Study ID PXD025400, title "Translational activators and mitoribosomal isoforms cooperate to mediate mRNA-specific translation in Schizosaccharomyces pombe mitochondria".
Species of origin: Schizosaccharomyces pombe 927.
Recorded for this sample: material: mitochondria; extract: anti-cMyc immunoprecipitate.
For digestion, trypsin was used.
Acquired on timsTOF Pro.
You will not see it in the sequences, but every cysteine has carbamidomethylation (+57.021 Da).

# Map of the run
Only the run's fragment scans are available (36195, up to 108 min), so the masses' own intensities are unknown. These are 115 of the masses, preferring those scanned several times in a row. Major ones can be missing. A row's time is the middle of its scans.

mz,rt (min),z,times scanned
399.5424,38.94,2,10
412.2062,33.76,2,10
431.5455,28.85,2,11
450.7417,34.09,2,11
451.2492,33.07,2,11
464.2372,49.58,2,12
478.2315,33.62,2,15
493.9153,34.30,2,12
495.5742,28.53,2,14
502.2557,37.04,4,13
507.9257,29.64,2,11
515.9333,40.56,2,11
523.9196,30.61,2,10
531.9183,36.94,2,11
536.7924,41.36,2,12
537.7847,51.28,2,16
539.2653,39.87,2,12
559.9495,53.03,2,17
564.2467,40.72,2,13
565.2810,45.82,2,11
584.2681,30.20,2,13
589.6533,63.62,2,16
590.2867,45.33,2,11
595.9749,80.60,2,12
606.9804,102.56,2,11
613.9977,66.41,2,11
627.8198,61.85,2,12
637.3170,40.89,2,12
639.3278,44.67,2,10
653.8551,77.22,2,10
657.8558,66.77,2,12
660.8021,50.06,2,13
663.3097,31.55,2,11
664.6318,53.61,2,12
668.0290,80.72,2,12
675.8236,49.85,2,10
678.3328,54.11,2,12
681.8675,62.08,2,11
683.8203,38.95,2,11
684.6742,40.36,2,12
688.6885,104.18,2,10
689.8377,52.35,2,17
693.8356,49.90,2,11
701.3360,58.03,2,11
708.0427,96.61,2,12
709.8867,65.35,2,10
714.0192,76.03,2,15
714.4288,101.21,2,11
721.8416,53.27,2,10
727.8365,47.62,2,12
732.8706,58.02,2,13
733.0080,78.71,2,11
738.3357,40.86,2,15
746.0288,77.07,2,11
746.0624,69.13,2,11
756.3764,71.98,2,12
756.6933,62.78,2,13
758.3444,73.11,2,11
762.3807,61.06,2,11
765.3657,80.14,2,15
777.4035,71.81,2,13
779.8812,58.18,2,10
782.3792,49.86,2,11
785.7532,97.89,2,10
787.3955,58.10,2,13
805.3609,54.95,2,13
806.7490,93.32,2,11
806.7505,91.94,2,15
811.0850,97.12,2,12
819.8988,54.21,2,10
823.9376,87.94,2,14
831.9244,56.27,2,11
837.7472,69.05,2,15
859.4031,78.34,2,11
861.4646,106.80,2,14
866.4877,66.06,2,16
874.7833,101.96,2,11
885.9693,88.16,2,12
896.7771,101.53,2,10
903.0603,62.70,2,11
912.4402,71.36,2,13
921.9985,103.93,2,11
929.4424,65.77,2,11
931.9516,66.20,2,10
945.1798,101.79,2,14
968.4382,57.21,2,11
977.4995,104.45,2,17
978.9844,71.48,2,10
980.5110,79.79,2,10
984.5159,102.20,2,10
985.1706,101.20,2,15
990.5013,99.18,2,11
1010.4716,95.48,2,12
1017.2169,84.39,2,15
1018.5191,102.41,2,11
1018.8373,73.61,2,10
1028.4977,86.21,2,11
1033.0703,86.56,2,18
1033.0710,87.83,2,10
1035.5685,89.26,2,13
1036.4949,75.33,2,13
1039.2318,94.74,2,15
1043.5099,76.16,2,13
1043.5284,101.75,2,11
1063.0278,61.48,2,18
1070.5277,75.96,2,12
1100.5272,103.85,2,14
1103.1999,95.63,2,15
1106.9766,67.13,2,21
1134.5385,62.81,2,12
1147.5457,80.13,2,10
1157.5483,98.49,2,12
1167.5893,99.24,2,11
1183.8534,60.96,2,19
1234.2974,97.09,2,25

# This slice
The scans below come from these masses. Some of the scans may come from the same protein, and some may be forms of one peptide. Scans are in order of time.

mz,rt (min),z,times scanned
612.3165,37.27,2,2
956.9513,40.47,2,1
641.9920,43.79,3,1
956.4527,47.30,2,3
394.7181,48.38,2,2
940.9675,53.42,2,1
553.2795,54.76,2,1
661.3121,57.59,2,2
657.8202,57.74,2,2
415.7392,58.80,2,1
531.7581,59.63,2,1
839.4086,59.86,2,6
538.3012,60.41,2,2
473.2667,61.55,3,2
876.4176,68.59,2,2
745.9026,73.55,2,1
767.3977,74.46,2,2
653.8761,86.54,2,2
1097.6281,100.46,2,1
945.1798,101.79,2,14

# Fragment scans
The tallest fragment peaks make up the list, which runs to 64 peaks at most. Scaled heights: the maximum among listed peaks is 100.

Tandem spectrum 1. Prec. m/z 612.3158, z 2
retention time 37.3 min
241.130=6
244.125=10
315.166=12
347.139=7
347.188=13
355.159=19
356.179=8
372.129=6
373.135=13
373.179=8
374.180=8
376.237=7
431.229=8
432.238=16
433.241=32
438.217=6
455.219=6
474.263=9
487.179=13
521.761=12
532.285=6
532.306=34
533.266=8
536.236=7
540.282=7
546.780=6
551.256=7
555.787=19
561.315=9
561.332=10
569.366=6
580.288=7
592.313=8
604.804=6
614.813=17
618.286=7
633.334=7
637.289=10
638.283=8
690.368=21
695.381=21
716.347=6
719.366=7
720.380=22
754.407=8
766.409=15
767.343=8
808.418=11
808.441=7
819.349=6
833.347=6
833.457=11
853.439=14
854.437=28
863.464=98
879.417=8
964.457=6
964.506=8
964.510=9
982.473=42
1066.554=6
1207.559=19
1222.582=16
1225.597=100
Hits:
1. SATTPAYVGGATK | 0.99
From: Protein lsd90 (lsd90, A9ZLL8)
Matched peaks: 431.23 = internal PAYV, 432.24 = y9++, 433.24 = y5, 532.31 = y6, 695.38 = y7, 766.41 = y8, 863.46 = y9, 964.51 = y10
Likely co-fragmented peptide: DKEYETLAEK, charge 2, m/z 613.30; its peaks: 536.24 = b4, 690.37 = y6, 879.42 = b7, 982.47 = y8

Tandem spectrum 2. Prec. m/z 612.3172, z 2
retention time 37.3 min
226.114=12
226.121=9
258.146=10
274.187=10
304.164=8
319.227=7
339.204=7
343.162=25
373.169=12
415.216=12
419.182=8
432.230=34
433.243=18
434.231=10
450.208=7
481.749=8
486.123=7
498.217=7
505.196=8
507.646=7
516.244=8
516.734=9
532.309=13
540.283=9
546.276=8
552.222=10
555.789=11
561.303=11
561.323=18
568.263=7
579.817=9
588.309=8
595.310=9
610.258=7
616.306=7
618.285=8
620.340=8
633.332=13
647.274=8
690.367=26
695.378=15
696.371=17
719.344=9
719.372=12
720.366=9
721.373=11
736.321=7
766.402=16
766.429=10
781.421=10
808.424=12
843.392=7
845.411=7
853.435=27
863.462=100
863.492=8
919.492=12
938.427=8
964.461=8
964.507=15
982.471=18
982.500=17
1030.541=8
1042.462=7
The same precursor as scan 1 and at about the same time. Shared peaks include that scan's y5, y6, y7, y8, y9, y9++ and y10.
Hits:
1. SATTPAYVGGATK | 0.99
From: Protein lsd90 (lsd90, A9ZLL8)
Matched peaks: 258.15 = y6-NH3++, 343.16 = b4-H2O, 432.23 = y9++, 433.24 = y5, 532.31 = y6, 695.38 = y7, 766.40 = y8, 863.46 = y9, 964.51 = y10
Likely co-fragmented peptide: DKEYETLAEK, charge 2, m/z 613.30; its peaks: 373.17 = b3, 561.32 = y5, 690.37 = y6, 853.44 = y7, 982.47 = y8

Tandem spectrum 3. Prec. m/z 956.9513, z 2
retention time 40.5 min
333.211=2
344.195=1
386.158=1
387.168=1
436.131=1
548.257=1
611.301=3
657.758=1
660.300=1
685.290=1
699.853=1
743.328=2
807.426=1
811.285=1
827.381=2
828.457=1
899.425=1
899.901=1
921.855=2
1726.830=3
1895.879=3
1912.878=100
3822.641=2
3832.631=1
Hits:
1. DAQAEQSKVESEYN[Deamidated]SVK | 0.85
From: Protein lsd90 (lsd90, A9ZLL8)
Matched peaks: 333.21 = y3, 611.30 = y5, 699.85 = y12++, 827.38 = y7, 899.43 = y16++, 1726.83 = y15, 1912.88 = prec

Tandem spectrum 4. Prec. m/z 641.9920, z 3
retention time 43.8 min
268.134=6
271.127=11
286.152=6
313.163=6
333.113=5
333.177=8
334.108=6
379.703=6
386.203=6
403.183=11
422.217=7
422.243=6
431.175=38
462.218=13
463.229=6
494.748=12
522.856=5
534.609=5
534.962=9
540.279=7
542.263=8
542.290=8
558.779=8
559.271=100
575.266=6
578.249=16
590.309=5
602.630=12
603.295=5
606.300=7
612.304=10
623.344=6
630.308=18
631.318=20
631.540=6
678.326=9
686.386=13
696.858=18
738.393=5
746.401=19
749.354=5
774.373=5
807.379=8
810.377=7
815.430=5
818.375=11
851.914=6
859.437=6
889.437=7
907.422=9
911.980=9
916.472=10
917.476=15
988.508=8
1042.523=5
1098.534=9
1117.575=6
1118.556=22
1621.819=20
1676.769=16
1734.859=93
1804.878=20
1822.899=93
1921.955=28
Hits: unassigned

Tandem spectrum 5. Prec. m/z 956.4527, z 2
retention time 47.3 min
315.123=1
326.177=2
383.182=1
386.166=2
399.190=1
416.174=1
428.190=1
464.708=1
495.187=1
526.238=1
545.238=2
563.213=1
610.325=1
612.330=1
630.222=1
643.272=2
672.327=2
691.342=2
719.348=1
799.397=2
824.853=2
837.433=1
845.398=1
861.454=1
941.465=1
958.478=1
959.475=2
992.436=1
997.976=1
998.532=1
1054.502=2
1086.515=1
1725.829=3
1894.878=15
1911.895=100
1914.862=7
Hits:
1. DAQAEQSKVESEYNSVK | 0.90
From: Protein lsd90 (lsd90, A9ZLL8)
Matched peaks: 386.17 = b4, 610.33 = y5, 643.27 = b6, 799.40 = y14++, 824.85 = b15-H2O++, 1054.50 = y9, 1086.52 = b10, 1725.83 = y15, 1911.90 = prec

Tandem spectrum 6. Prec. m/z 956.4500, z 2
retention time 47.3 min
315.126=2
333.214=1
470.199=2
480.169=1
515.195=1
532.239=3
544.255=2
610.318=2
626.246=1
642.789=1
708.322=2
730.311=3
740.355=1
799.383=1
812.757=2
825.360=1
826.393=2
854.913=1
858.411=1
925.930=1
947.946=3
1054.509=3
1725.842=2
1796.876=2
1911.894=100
The same precursor as scan 5 and at about the same time. Shared peaks include that scan's y5, y9, y14++ and y15.
Hits:
1. DAQAEQSKVESEYNSVK | 0.99
From: Protein lsd90 (lsd90, A9ZLL8)
Matched peaks: 315.13 = b3, 333.21 = y3, 610.32 = y5, 626.25 = b6-NH3, 642.79 = b12-H2O++, 730.31 = b7, 799.38 = y14++, 825.36 = b15-NH3++, 826.39 = y7, 854.91 = y15-NH3++, 858.41 = b8, 947.95 = prec-NH3++, 1054.51 = y9, 1725.84 = y15, 1796.88 = y16, 1911.89 = prec

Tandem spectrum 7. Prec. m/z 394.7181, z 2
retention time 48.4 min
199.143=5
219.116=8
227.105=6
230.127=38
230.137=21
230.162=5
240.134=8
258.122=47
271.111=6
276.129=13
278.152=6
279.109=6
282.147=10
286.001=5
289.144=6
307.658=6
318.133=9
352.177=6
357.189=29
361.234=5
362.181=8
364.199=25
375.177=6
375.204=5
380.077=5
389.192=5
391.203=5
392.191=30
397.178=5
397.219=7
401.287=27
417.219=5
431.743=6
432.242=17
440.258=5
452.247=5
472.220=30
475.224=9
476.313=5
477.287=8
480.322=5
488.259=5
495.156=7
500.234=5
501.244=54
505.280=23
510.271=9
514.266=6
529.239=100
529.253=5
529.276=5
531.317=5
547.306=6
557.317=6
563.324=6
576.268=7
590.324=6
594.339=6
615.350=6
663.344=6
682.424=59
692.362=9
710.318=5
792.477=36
Hits:
1. LGWDGLK | 0.70
From: Probable NADPH:adrenodoxin oxidoreductase, mitochondrial (arh1, O59710), if the peptide is right
Matched peaks: 357.19 = b3, 432.24 = y4, 472.22 = b4, 501.24 = a5, 529.24 = b5

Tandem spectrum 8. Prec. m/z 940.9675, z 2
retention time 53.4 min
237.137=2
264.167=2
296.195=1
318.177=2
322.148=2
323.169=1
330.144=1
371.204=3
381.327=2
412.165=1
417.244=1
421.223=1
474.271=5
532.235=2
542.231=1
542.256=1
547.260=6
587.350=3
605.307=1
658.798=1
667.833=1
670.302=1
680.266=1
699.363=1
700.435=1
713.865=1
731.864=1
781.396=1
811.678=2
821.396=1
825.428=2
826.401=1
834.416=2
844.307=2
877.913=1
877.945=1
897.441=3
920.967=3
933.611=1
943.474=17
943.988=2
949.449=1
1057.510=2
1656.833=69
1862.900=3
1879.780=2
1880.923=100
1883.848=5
Hits:
1. SHPPQPANLDYSSAIQR | 0.90
From: Protein lsd90 (lsd90, A9ZLL8)
Matched peaks: 322.15 = b3, 323.17 = internal PPQ, 547.26 = b5, 667.83 = y12++, 731.86 = y13++, 897.44 = y16++, 1057.51 = b10, 1656.83 = y15, 1880.92 = prec

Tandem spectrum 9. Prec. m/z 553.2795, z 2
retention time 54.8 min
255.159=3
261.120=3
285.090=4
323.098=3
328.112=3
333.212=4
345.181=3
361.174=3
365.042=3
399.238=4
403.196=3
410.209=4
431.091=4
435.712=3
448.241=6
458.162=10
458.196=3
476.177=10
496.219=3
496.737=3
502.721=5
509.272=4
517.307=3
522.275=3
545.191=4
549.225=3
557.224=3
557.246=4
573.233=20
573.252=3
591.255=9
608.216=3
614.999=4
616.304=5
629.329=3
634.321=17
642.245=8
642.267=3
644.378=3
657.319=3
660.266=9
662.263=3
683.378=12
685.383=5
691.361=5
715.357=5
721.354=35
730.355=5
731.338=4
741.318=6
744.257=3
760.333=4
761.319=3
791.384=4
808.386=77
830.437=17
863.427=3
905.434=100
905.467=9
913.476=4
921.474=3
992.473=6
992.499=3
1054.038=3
Hits:
1. LSPSSWDSVK | 0.99
From: Large ribosomal subunit protein mL46 (mrpl17, O94398)
Matched peaks: 333.21 = y3, 361.17 = y6++, 448.24 = y4, 476.18 = internal SSWD, 496.74 = y9++, 573.23 = internal PSSWD, 616.30 = y5-H2O, 634.32 = y5, 660.27 = internal PSSWDS, 721.35 = y6, 808.39 = y7, 905.43 = y8, 992.47 = y9

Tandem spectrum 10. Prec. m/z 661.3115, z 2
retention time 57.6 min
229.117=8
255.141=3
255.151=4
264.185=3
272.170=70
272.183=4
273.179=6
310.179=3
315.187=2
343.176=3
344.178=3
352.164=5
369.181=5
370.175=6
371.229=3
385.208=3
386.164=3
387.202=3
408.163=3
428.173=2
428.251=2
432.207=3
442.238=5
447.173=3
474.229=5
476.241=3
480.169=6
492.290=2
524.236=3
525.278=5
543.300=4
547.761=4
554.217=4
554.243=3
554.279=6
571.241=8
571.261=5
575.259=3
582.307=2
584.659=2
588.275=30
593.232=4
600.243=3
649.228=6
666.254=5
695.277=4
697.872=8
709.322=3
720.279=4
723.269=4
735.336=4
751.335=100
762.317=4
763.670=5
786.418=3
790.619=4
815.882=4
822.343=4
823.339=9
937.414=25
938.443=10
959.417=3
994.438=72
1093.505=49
Hits:
1. EVVGWYNSDPR | 0.99
From: Probable NADPH:adrenodoxin oxidoreductase, mitochondrial (arh1, O59710)
Matched peaks: 229.12 = b2, 255.14 = y2-NH3, 272.17 = y2, 310.18 = b3-H2O, 343.18 = internal VGW, 370.18 = y3-NH3, 385.21 = b4, 387.20 = y3, 474.23 = y4, 480.17 = internal YNSD, 571.24 = y5-NH3, 588.28 = y5, 751.34 = y6, 937.41 = y7, 994.44 = y8, 1093.51 = y9

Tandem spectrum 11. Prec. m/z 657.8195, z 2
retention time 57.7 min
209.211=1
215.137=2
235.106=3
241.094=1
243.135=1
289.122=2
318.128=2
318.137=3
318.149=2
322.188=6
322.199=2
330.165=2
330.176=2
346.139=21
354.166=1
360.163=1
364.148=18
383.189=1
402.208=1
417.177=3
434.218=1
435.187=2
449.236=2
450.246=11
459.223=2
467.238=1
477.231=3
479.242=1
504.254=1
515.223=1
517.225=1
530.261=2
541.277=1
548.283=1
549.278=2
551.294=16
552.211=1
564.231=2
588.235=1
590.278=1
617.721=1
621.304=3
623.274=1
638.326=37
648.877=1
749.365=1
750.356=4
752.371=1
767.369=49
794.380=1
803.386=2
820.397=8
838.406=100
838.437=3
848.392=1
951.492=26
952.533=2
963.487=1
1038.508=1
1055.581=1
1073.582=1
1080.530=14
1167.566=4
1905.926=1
Hits:
1. FSEIAESTQFR | 0.99
From: Probable NADPH:adrenodoxin oxidoreductase, mitochondrial (arh1, O59710)
Matched peaks: 215.14 = internal EI-CO, 235.11 = b2, 243.14 = internal EI, 318.13 = internal EST, 322.19 = y2, 330.17 = internal SEI, 346.14 = b3-H2O, 364.15 = b3, 449.24 = a4, 450.25 = y3, 459.22 = b4-H2O, 467.24 = y8-H2O++, 477.23 = b4, 530.26 = b5-H2O, 551.29 = y4, 621.30 = y5-NH3, 638.33 = y5, 749.37 = y6-H2O, 767.37 = y6, 820.40 = y7-H2O, 838.41 = y7, 951.49 = y8, 1080.53 = y9, 1167.57 = y10

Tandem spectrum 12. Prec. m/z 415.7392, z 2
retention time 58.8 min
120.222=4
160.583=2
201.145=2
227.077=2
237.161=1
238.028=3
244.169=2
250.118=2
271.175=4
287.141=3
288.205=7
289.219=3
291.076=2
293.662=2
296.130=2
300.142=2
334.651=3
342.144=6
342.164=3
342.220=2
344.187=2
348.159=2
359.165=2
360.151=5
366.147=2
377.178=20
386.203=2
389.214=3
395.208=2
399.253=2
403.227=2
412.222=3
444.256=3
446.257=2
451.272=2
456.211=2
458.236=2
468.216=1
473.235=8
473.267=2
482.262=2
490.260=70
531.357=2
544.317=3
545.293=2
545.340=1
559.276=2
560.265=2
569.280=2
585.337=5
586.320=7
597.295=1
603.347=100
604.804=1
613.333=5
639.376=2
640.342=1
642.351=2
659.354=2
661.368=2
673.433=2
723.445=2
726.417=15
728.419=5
Hits:
1. NILSDRL | 0.90
From: Large ribosomal subunit protein mL46 (mrpl17, O94398)
Matched peaks: 271.18 = y2-NH3, 288.21 = y2, 293.66 = y5-NH3++, 359.17 = internal SDR, 386.20 = y3-NH3, 403.23 = y3, 473.24 = y4-NH3, 490.26 = y4, 585.34 = y5-H2O, 586.32 = y5-NH3, 603.35 = y5

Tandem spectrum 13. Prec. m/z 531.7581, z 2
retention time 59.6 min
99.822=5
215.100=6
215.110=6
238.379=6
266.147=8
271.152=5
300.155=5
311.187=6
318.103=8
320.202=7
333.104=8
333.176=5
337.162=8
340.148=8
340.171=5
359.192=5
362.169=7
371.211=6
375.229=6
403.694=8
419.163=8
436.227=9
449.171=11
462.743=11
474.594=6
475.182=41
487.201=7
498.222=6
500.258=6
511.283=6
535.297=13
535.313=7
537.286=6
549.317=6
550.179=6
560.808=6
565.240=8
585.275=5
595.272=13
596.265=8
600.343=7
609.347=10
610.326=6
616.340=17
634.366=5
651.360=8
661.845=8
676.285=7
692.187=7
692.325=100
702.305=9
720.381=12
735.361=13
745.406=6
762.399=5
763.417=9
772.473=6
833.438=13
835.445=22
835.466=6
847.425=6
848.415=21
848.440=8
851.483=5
Hits:
1. DVGVPFDDAK | 0.90
From: Probable NADPH:adrenodoxin oxidoreductase, mitochondrial (arh1, O59710)
Matched peaks: 215.10 = b2, 333.18 = y3, 475.18 = internal PFDD, 595.27 = y5, 692.33 = y6, 848.42 = y8

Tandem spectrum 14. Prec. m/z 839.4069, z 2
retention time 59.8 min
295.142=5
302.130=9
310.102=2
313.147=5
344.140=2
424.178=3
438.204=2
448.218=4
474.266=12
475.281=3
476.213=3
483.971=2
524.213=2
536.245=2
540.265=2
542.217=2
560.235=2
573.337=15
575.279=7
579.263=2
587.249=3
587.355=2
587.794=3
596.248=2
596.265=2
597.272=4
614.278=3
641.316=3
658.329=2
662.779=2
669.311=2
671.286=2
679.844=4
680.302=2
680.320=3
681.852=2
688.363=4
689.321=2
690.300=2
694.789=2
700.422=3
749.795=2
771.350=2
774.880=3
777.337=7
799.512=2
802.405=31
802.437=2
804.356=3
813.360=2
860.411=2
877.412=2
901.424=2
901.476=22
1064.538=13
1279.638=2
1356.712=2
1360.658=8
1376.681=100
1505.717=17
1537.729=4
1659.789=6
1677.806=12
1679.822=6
Hits:
1. TAEPSQYVNDVEVAR | 0.99
From: Protein lsd90 (lsd90, A9ZLL8)
Matched peaks: 302.13 = b3, 474.27 = y4, 476.21 = internal PSQY, 573.34 = y5, 575.28 = internal PSQYV, 587.79 = y10-H2O++, 596.27 = b6-H2O, 614.28 = b6, 679.84 = y12-H2O++, 680.32 = y12-NH3++, 688.36 = y6, 689.32 = internal PSQYVN, 777.34 = b7, 802.41 = y7, 901.48 = y8, 1064.54 = y9, 1279.64 = y11, 1376.68 = y12, 1505.72 = y13, 1677.81 = prec

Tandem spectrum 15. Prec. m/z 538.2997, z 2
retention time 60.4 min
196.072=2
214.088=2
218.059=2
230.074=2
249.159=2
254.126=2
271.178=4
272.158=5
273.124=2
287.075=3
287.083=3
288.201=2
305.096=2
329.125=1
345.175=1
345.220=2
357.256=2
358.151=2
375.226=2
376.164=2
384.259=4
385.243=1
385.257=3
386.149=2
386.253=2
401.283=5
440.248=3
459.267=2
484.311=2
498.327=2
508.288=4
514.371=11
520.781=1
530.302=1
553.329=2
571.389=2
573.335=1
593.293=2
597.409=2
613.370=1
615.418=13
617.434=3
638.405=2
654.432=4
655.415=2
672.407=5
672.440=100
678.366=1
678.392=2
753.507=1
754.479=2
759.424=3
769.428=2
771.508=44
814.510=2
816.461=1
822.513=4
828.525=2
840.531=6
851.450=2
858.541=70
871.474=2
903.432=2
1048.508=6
Hits:
1. GCSVGTILIR | 0.99
From: Large ribosomal subunit protein mL46 (mrpl17, O94398)
Matched peaks: 218.06 = b2, 271.18 = y2-NH3, 272.16 = internal GTI, 287.08 = b3-H2O, 288.20 = y2, 345.18 = internal SVGT, 384.26 = y3-NH3, 385.24 = internal GTIL, 386.15 = b4-H2O, 401.28 = y3, 514.37 = y4, 597.41 = y5-H2O, 615.42 = y5, 654.43 = y6-H2O, 655.42 = y6-NH3, 672.44 = y6, 754.48 = y7-NH3, 771.51 = y7, 840.53 = y8-H2O, 858.54 = y8

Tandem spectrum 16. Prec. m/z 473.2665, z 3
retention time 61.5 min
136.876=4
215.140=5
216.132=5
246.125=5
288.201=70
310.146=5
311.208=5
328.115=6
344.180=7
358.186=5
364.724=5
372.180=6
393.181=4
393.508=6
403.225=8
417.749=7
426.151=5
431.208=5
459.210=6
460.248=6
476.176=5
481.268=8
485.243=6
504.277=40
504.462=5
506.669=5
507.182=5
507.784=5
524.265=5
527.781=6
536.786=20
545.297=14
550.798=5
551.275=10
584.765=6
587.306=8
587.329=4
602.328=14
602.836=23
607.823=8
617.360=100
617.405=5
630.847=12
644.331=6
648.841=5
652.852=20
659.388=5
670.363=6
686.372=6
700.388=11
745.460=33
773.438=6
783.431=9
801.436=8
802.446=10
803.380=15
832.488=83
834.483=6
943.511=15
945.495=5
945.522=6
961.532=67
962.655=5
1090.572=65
Hits:
1. LTLEESKLTDLR | 0.99
From: Protein lsd90 (lsd90, A9ZLL8)
Matched peaks: 215.14 = b2, 216.13 = internal SK, 288.20 = y2, 344.18 = internal TLE, 364.72 = y6-NH3++, 403.23 = y3, 459.21 = internal LEES, 481.27 = y8++, 504.28 = y4, 536.79 = y9-H2O++, 602.33 = y10++, 617.36 = y5, 644.33 = y11-NH3++, 652.85 = y11++, 745.46 = y6, 773.44 = a7, 783.43 = b7-H2O, 801.44 = b7, 832.49 = y7, 943.51 = y8-H2O, 961.53 = y8, 1090.57 = y9

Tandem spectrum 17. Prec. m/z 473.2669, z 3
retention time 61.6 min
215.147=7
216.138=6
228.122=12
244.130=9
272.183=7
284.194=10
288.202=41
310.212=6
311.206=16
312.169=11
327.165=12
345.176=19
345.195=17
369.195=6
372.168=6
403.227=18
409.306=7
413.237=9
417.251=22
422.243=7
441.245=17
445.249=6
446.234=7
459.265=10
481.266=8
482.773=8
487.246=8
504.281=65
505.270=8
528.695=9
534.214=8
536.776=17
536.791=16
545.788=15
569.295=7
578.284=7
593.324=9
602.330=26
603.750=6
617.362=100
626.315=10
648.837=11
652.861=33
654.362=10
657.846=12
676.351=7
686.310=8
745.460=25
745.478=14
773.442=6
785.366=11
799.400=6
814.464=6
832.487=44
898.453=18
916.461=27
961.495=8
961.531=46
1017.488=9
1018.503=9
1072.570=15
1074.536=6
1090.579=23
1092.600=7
Same precursor as scan 16 and at about the same time. The peaks in common include scan 16's y5, y6, y7, y8, y8++, y9, y10++ and y11++.
Hits:
1. LTLEESKLTDLR | 0.99
From: Protein lsd90 (lsd90, A9ZLL8)
Matched peaks: 244.13 = y4-NH3++, 288.20 = y2, 310.21 = b3-H2O, 327.17 = internal ESK-H2O, 345.18 = internal ESK, 403.23 = y3, 481.27 = y8++, 487.25 = y4-NH3, 504.28 = y4, 536.79 = y9-H2O++, 545.79 = y9++, 593.32 = y10-H2O++, 602.33 = y10++, 617.36 = y5, 652.86 = y11++, 745.46 = y6, 814.46 = y7-H2O, 832.49 = y7, 961.53 = y8, 1072.57 = y9-H2O, 1090.58 = y9

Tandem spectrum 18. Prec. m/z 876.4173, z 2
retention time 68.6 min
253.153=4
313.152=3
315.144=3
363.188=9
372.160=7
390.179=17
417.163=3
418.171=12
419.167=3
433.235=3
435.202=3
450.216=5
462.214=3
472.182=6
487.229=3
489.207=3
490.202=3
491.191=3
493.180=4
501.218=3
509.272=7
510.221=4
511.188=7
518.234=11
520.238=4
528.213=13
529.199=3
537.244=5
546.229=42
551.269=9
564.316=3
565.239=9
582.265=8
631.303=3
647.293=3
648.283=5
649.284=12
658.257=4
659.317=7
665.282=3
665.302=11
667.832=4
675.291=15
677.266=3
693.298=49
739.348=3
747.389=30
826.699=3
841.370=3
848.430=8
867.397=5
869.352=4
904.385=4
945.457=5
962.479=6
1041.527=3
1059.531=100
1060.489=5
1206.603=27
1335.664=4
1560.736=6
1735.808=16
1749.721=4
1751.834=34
Hits:
1. SSGWQFPNTPVTSSEK | 0.99
From: Large ribosomal subunit protein mL46 (mrpl17, O94398)
Matched peaks: 313.15 = internal PNT, 315.14 = internal WQ, 363.19 = y3, 390.18 = a4, 418.17 = b4, 450.22 = y4, 462.21 = internal WQF, 487.23 = internal QFPN, 509.27 = internal PNTPV, 518.23 = a5, 528.21 = b5-H2O, 529.20 = b5-NH3, 546.23 = b5, 551.27 = y5, 659.32 = y12-NH3++, 665.30 = a6, 667.83 = y12++, 675.29 = b6-H2O, 693.30 = b6, 747.39 = y7, 848.43 = y8, 867.40 = prec-H2O++, 904.39 = b8, 945.46 = y9-NH3, 962.48 = y9, 1041.53 = y10-H2O, 1059.53 = y10, 1206.60 = y11, 1560.74 = y14-NH3

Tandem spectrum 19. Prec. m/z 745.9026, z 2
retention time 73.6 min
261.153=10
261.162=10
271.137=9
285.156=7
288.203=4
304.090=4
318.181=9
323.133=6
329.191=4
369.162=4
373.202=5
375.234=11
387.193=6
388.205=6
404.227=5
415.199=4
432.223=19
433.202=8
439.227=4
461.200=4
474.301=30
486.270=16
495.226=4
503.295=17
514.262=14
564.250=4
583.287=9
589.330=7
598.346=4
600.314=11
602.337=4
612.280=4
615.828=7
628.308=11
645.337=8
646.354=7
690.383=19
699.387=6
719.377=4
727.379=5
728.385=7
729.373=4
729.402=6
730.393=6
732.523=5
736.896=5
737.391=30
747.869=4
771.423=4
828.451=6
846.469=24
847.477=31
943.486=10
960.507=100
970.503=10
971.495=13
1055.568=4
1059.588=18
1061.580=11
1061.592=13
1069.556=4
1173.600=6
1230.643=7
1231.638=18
Hits:
1. FLGNVNVGTDVSLR | 0.99
From: Probable NADPH:adrenodoxin oxidoreductase, mitochondrial (arh1, O59710)
Matched peaks: 261.16 = b2, 271.14 = internal GNV, 285.16 = internal LGN, 288.20 = y2, 318.18 = b3, 375.23 = y3, 404.23 = a4, 415.20 = b4-NH3, 432.22 = b4, 474.30 = y4, 514.26 = b5-NH3, 589.33 = y5, 615.83 = y12++, 628.31 = b6-NH3, 645.34 = b6, 690.38 = y6, 727.38 = b7-NH3, 736.90 = prec-H2O++, 737.39 = prec-NH3++, 828.45 = y8-H2O, 846.47 = y8, 943.49 = y9-NH3, 960.51 = y9, 1059.59 = y10, 1230.64 = y12

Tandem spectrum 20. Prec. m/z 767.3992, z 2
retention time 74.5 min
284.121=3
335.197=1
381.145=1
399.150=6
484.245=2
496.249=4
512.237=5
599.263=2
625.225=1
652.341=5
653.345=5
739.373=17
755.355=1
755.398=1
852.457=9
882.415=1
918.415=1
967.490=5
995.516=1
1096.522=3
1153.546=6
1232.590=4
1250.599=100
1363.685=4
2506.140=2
Hits:
1. LGIPGEDLSGVYSAR | 0.99
From: Probable NADPH:adrenodoxin oxidoreductase, mitochondrial (arh1, O59710)
Matched peaks: 399.15 = internal PGED, 484.25 = y9++, 496.25 = y4, 512.24 = internal PGEDL, 599.26 = internal PGEDLS, 652.34 = y6, 739.37 = y7, 852.46 = y8, 967.49 = y9, 1096.52 = y10, 1153.55 = y11, 1232.59 = y12-H2O, 1250.60 = y12, 1363.69 = y13

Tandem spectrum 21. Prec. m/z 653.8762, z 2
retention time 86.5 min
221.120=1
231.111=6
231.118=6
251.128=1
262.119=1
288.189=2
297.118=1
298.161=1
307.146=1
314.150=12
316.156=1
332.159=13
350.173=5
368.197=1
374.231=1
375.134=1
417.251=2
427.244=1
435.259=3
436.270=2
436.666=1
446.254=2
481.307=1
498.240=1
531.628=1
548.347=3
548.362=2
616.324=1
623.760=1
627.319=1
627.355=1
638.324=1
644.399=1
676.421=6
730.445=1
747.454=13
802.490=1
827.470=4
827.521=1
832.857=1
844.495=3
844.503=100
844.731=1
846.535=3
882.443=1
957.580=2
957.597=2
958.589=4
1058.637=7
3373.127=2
Hits:
1. FTTIPAQLFIR | 0.99
From: Probable NADPH:adrenodoxin oxidoreductase, mitochondrial (arh1, O59710)
Matched peaks: 231.11 = b2-H2O, 332.16 = b3-H2O, 350.17 = b3, 374.23 = y6++, 548.36 = y4, 676.42 = y5, 747.45 = y6, 827.47 = y7-NH3, 844.50 = y7, 957.58 = y8, 1058.64 = y9

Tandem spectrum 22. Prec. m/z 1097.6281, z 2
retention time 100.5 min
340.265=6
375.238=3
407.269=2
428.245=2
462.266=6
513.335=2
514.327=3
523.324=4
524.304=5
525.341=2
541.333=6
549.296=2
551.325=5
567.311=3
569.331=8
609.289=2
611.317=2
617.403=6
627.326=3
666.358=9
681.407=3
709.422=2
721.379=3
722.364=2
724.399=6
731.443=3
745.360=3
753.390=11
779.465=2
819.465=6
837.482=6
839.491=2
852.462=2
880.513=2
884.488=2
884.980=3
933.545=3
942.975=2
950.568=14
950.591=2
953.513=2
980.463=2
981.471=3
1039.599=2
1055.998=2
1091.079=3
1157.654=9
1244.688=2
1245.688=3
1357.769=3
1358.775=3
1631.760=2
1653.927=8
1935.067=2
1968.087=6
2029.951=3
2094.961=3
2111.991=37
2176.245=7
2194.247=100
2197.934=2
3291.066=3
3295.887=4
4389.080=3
Hits:
1. ILLSNPAQLSPTDINPLFLK | 0.99
From: Probable NADPH:adrenodoxin oxidoreductase, mitochondrial (arh1, O59710)
Matched peaks: 340.27 = b3, 407.27 = y3, 523.32 = b5-H2O, 524.30 = b5-NH3, 541.33 = b5, 617.40 = y5, 709.42 = b7, 731.44 = y6, 819.47 = b8-H2O, 837.48 = b8, 884.49 = y16++, 933.55 = b9-NH3, 950.57 = b9, 1157.65 = y10, 1244.69 = y11, 1357.77 = y12, 1358.78 = y12 isotope, 1653.93 = y15, 1935.07 = b18, 1968.09 = y18, 2194.25 = prec

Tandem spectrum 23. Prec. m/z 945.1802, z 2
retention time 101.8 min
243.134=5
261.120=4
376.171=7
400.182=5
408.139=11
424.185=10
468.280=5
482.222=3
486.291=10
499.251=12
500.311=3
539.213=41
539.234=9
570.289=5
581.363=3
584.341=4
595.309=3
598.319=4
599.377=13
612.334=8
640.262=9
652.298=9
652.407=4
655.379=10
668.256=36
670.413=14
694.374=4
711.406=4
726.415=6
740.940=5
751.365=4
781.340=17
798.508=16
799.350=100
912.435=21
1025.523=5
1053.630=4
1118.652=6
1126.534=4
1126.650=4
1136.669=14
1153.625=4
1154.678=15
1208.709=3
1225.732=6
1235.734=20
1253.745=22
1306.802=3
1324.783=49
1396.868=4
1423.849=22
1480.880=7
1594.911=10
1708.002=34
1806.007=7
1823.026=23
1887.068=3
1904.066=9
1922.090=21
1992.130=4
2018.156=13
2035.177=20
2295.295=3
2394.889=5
Hits: unknown

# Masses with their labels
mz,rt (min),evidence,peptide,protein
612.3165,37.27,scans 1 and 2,SATTPAYVGGATK,lsd90
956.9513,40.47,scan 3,DAQAEQSKVESEYN[Deamidated]SVK,lsd90
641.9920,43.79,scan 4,unassigned,-
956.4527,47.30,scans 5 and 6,DAQAEQSKVESEYNSVK,lsd90
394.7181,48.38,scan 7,LGWDGLK (uncertain),"arh1, if the peptide is right"
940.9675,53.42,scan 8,SHPPQPANLDYSSAIQR,lsd90
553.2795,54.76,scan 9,LSPSSWDSVK,mrpl17
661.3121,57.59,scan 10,EVVGWYNSDPR,arh1
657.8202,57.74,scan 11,FSEIAESTQFR,arh1
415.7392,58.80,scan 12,NILSDRL,mrpl17
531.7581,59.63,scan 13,DVGVPFDDAK,arh1
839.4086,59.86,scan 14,TAEPSQYVNDVEVAR,lsd90
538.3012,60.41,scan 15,GCSVGTILIR,mrpl17
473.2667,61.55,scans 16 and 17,LTLEESKLTDLR,lsd90
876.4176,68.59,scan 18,SSGWQFPNTPVTSSEK,mrpl17
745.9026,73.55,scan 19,FLGNVNVGTDVSLR,arh1
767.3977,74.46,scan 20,LGIPGEDLSGVYSAR,arh1
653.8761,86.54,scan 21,FTTIPAQLFIR,arh1
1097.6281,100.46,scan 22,ILLSNPAQLSPTDINPLFLK,arh1
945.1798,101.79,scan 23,unassigned,-

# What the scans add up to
- Scans 1, 2, 3, 5, 6, 8, 14, 16 and 17: 5 peptides of Protein lsd90 (lsd90, A9ZLL8). These scans cover residues 536-552, 557-583, 588-604 and 652-664 of its 757 residues.
- Scans 9, 12, 15 and 18: 4 peptides of Large ribosomal subunit protein mL46 (mrpl17, O94398). These scans cover residues 40-49, 165-180 and 252-268 of its 268 residues.
- Scans 10, 11, 13, 19, 20, 21 and 22: 7 peptides of Probable NADPH:adrenodoxin oxidoreductase, mitochondrial (arh1, O59710). These scans cover residues 75-99, 120-145, 174-193, 323-333 and 347-356 of its 469 residues. Scan 7 may belong here too.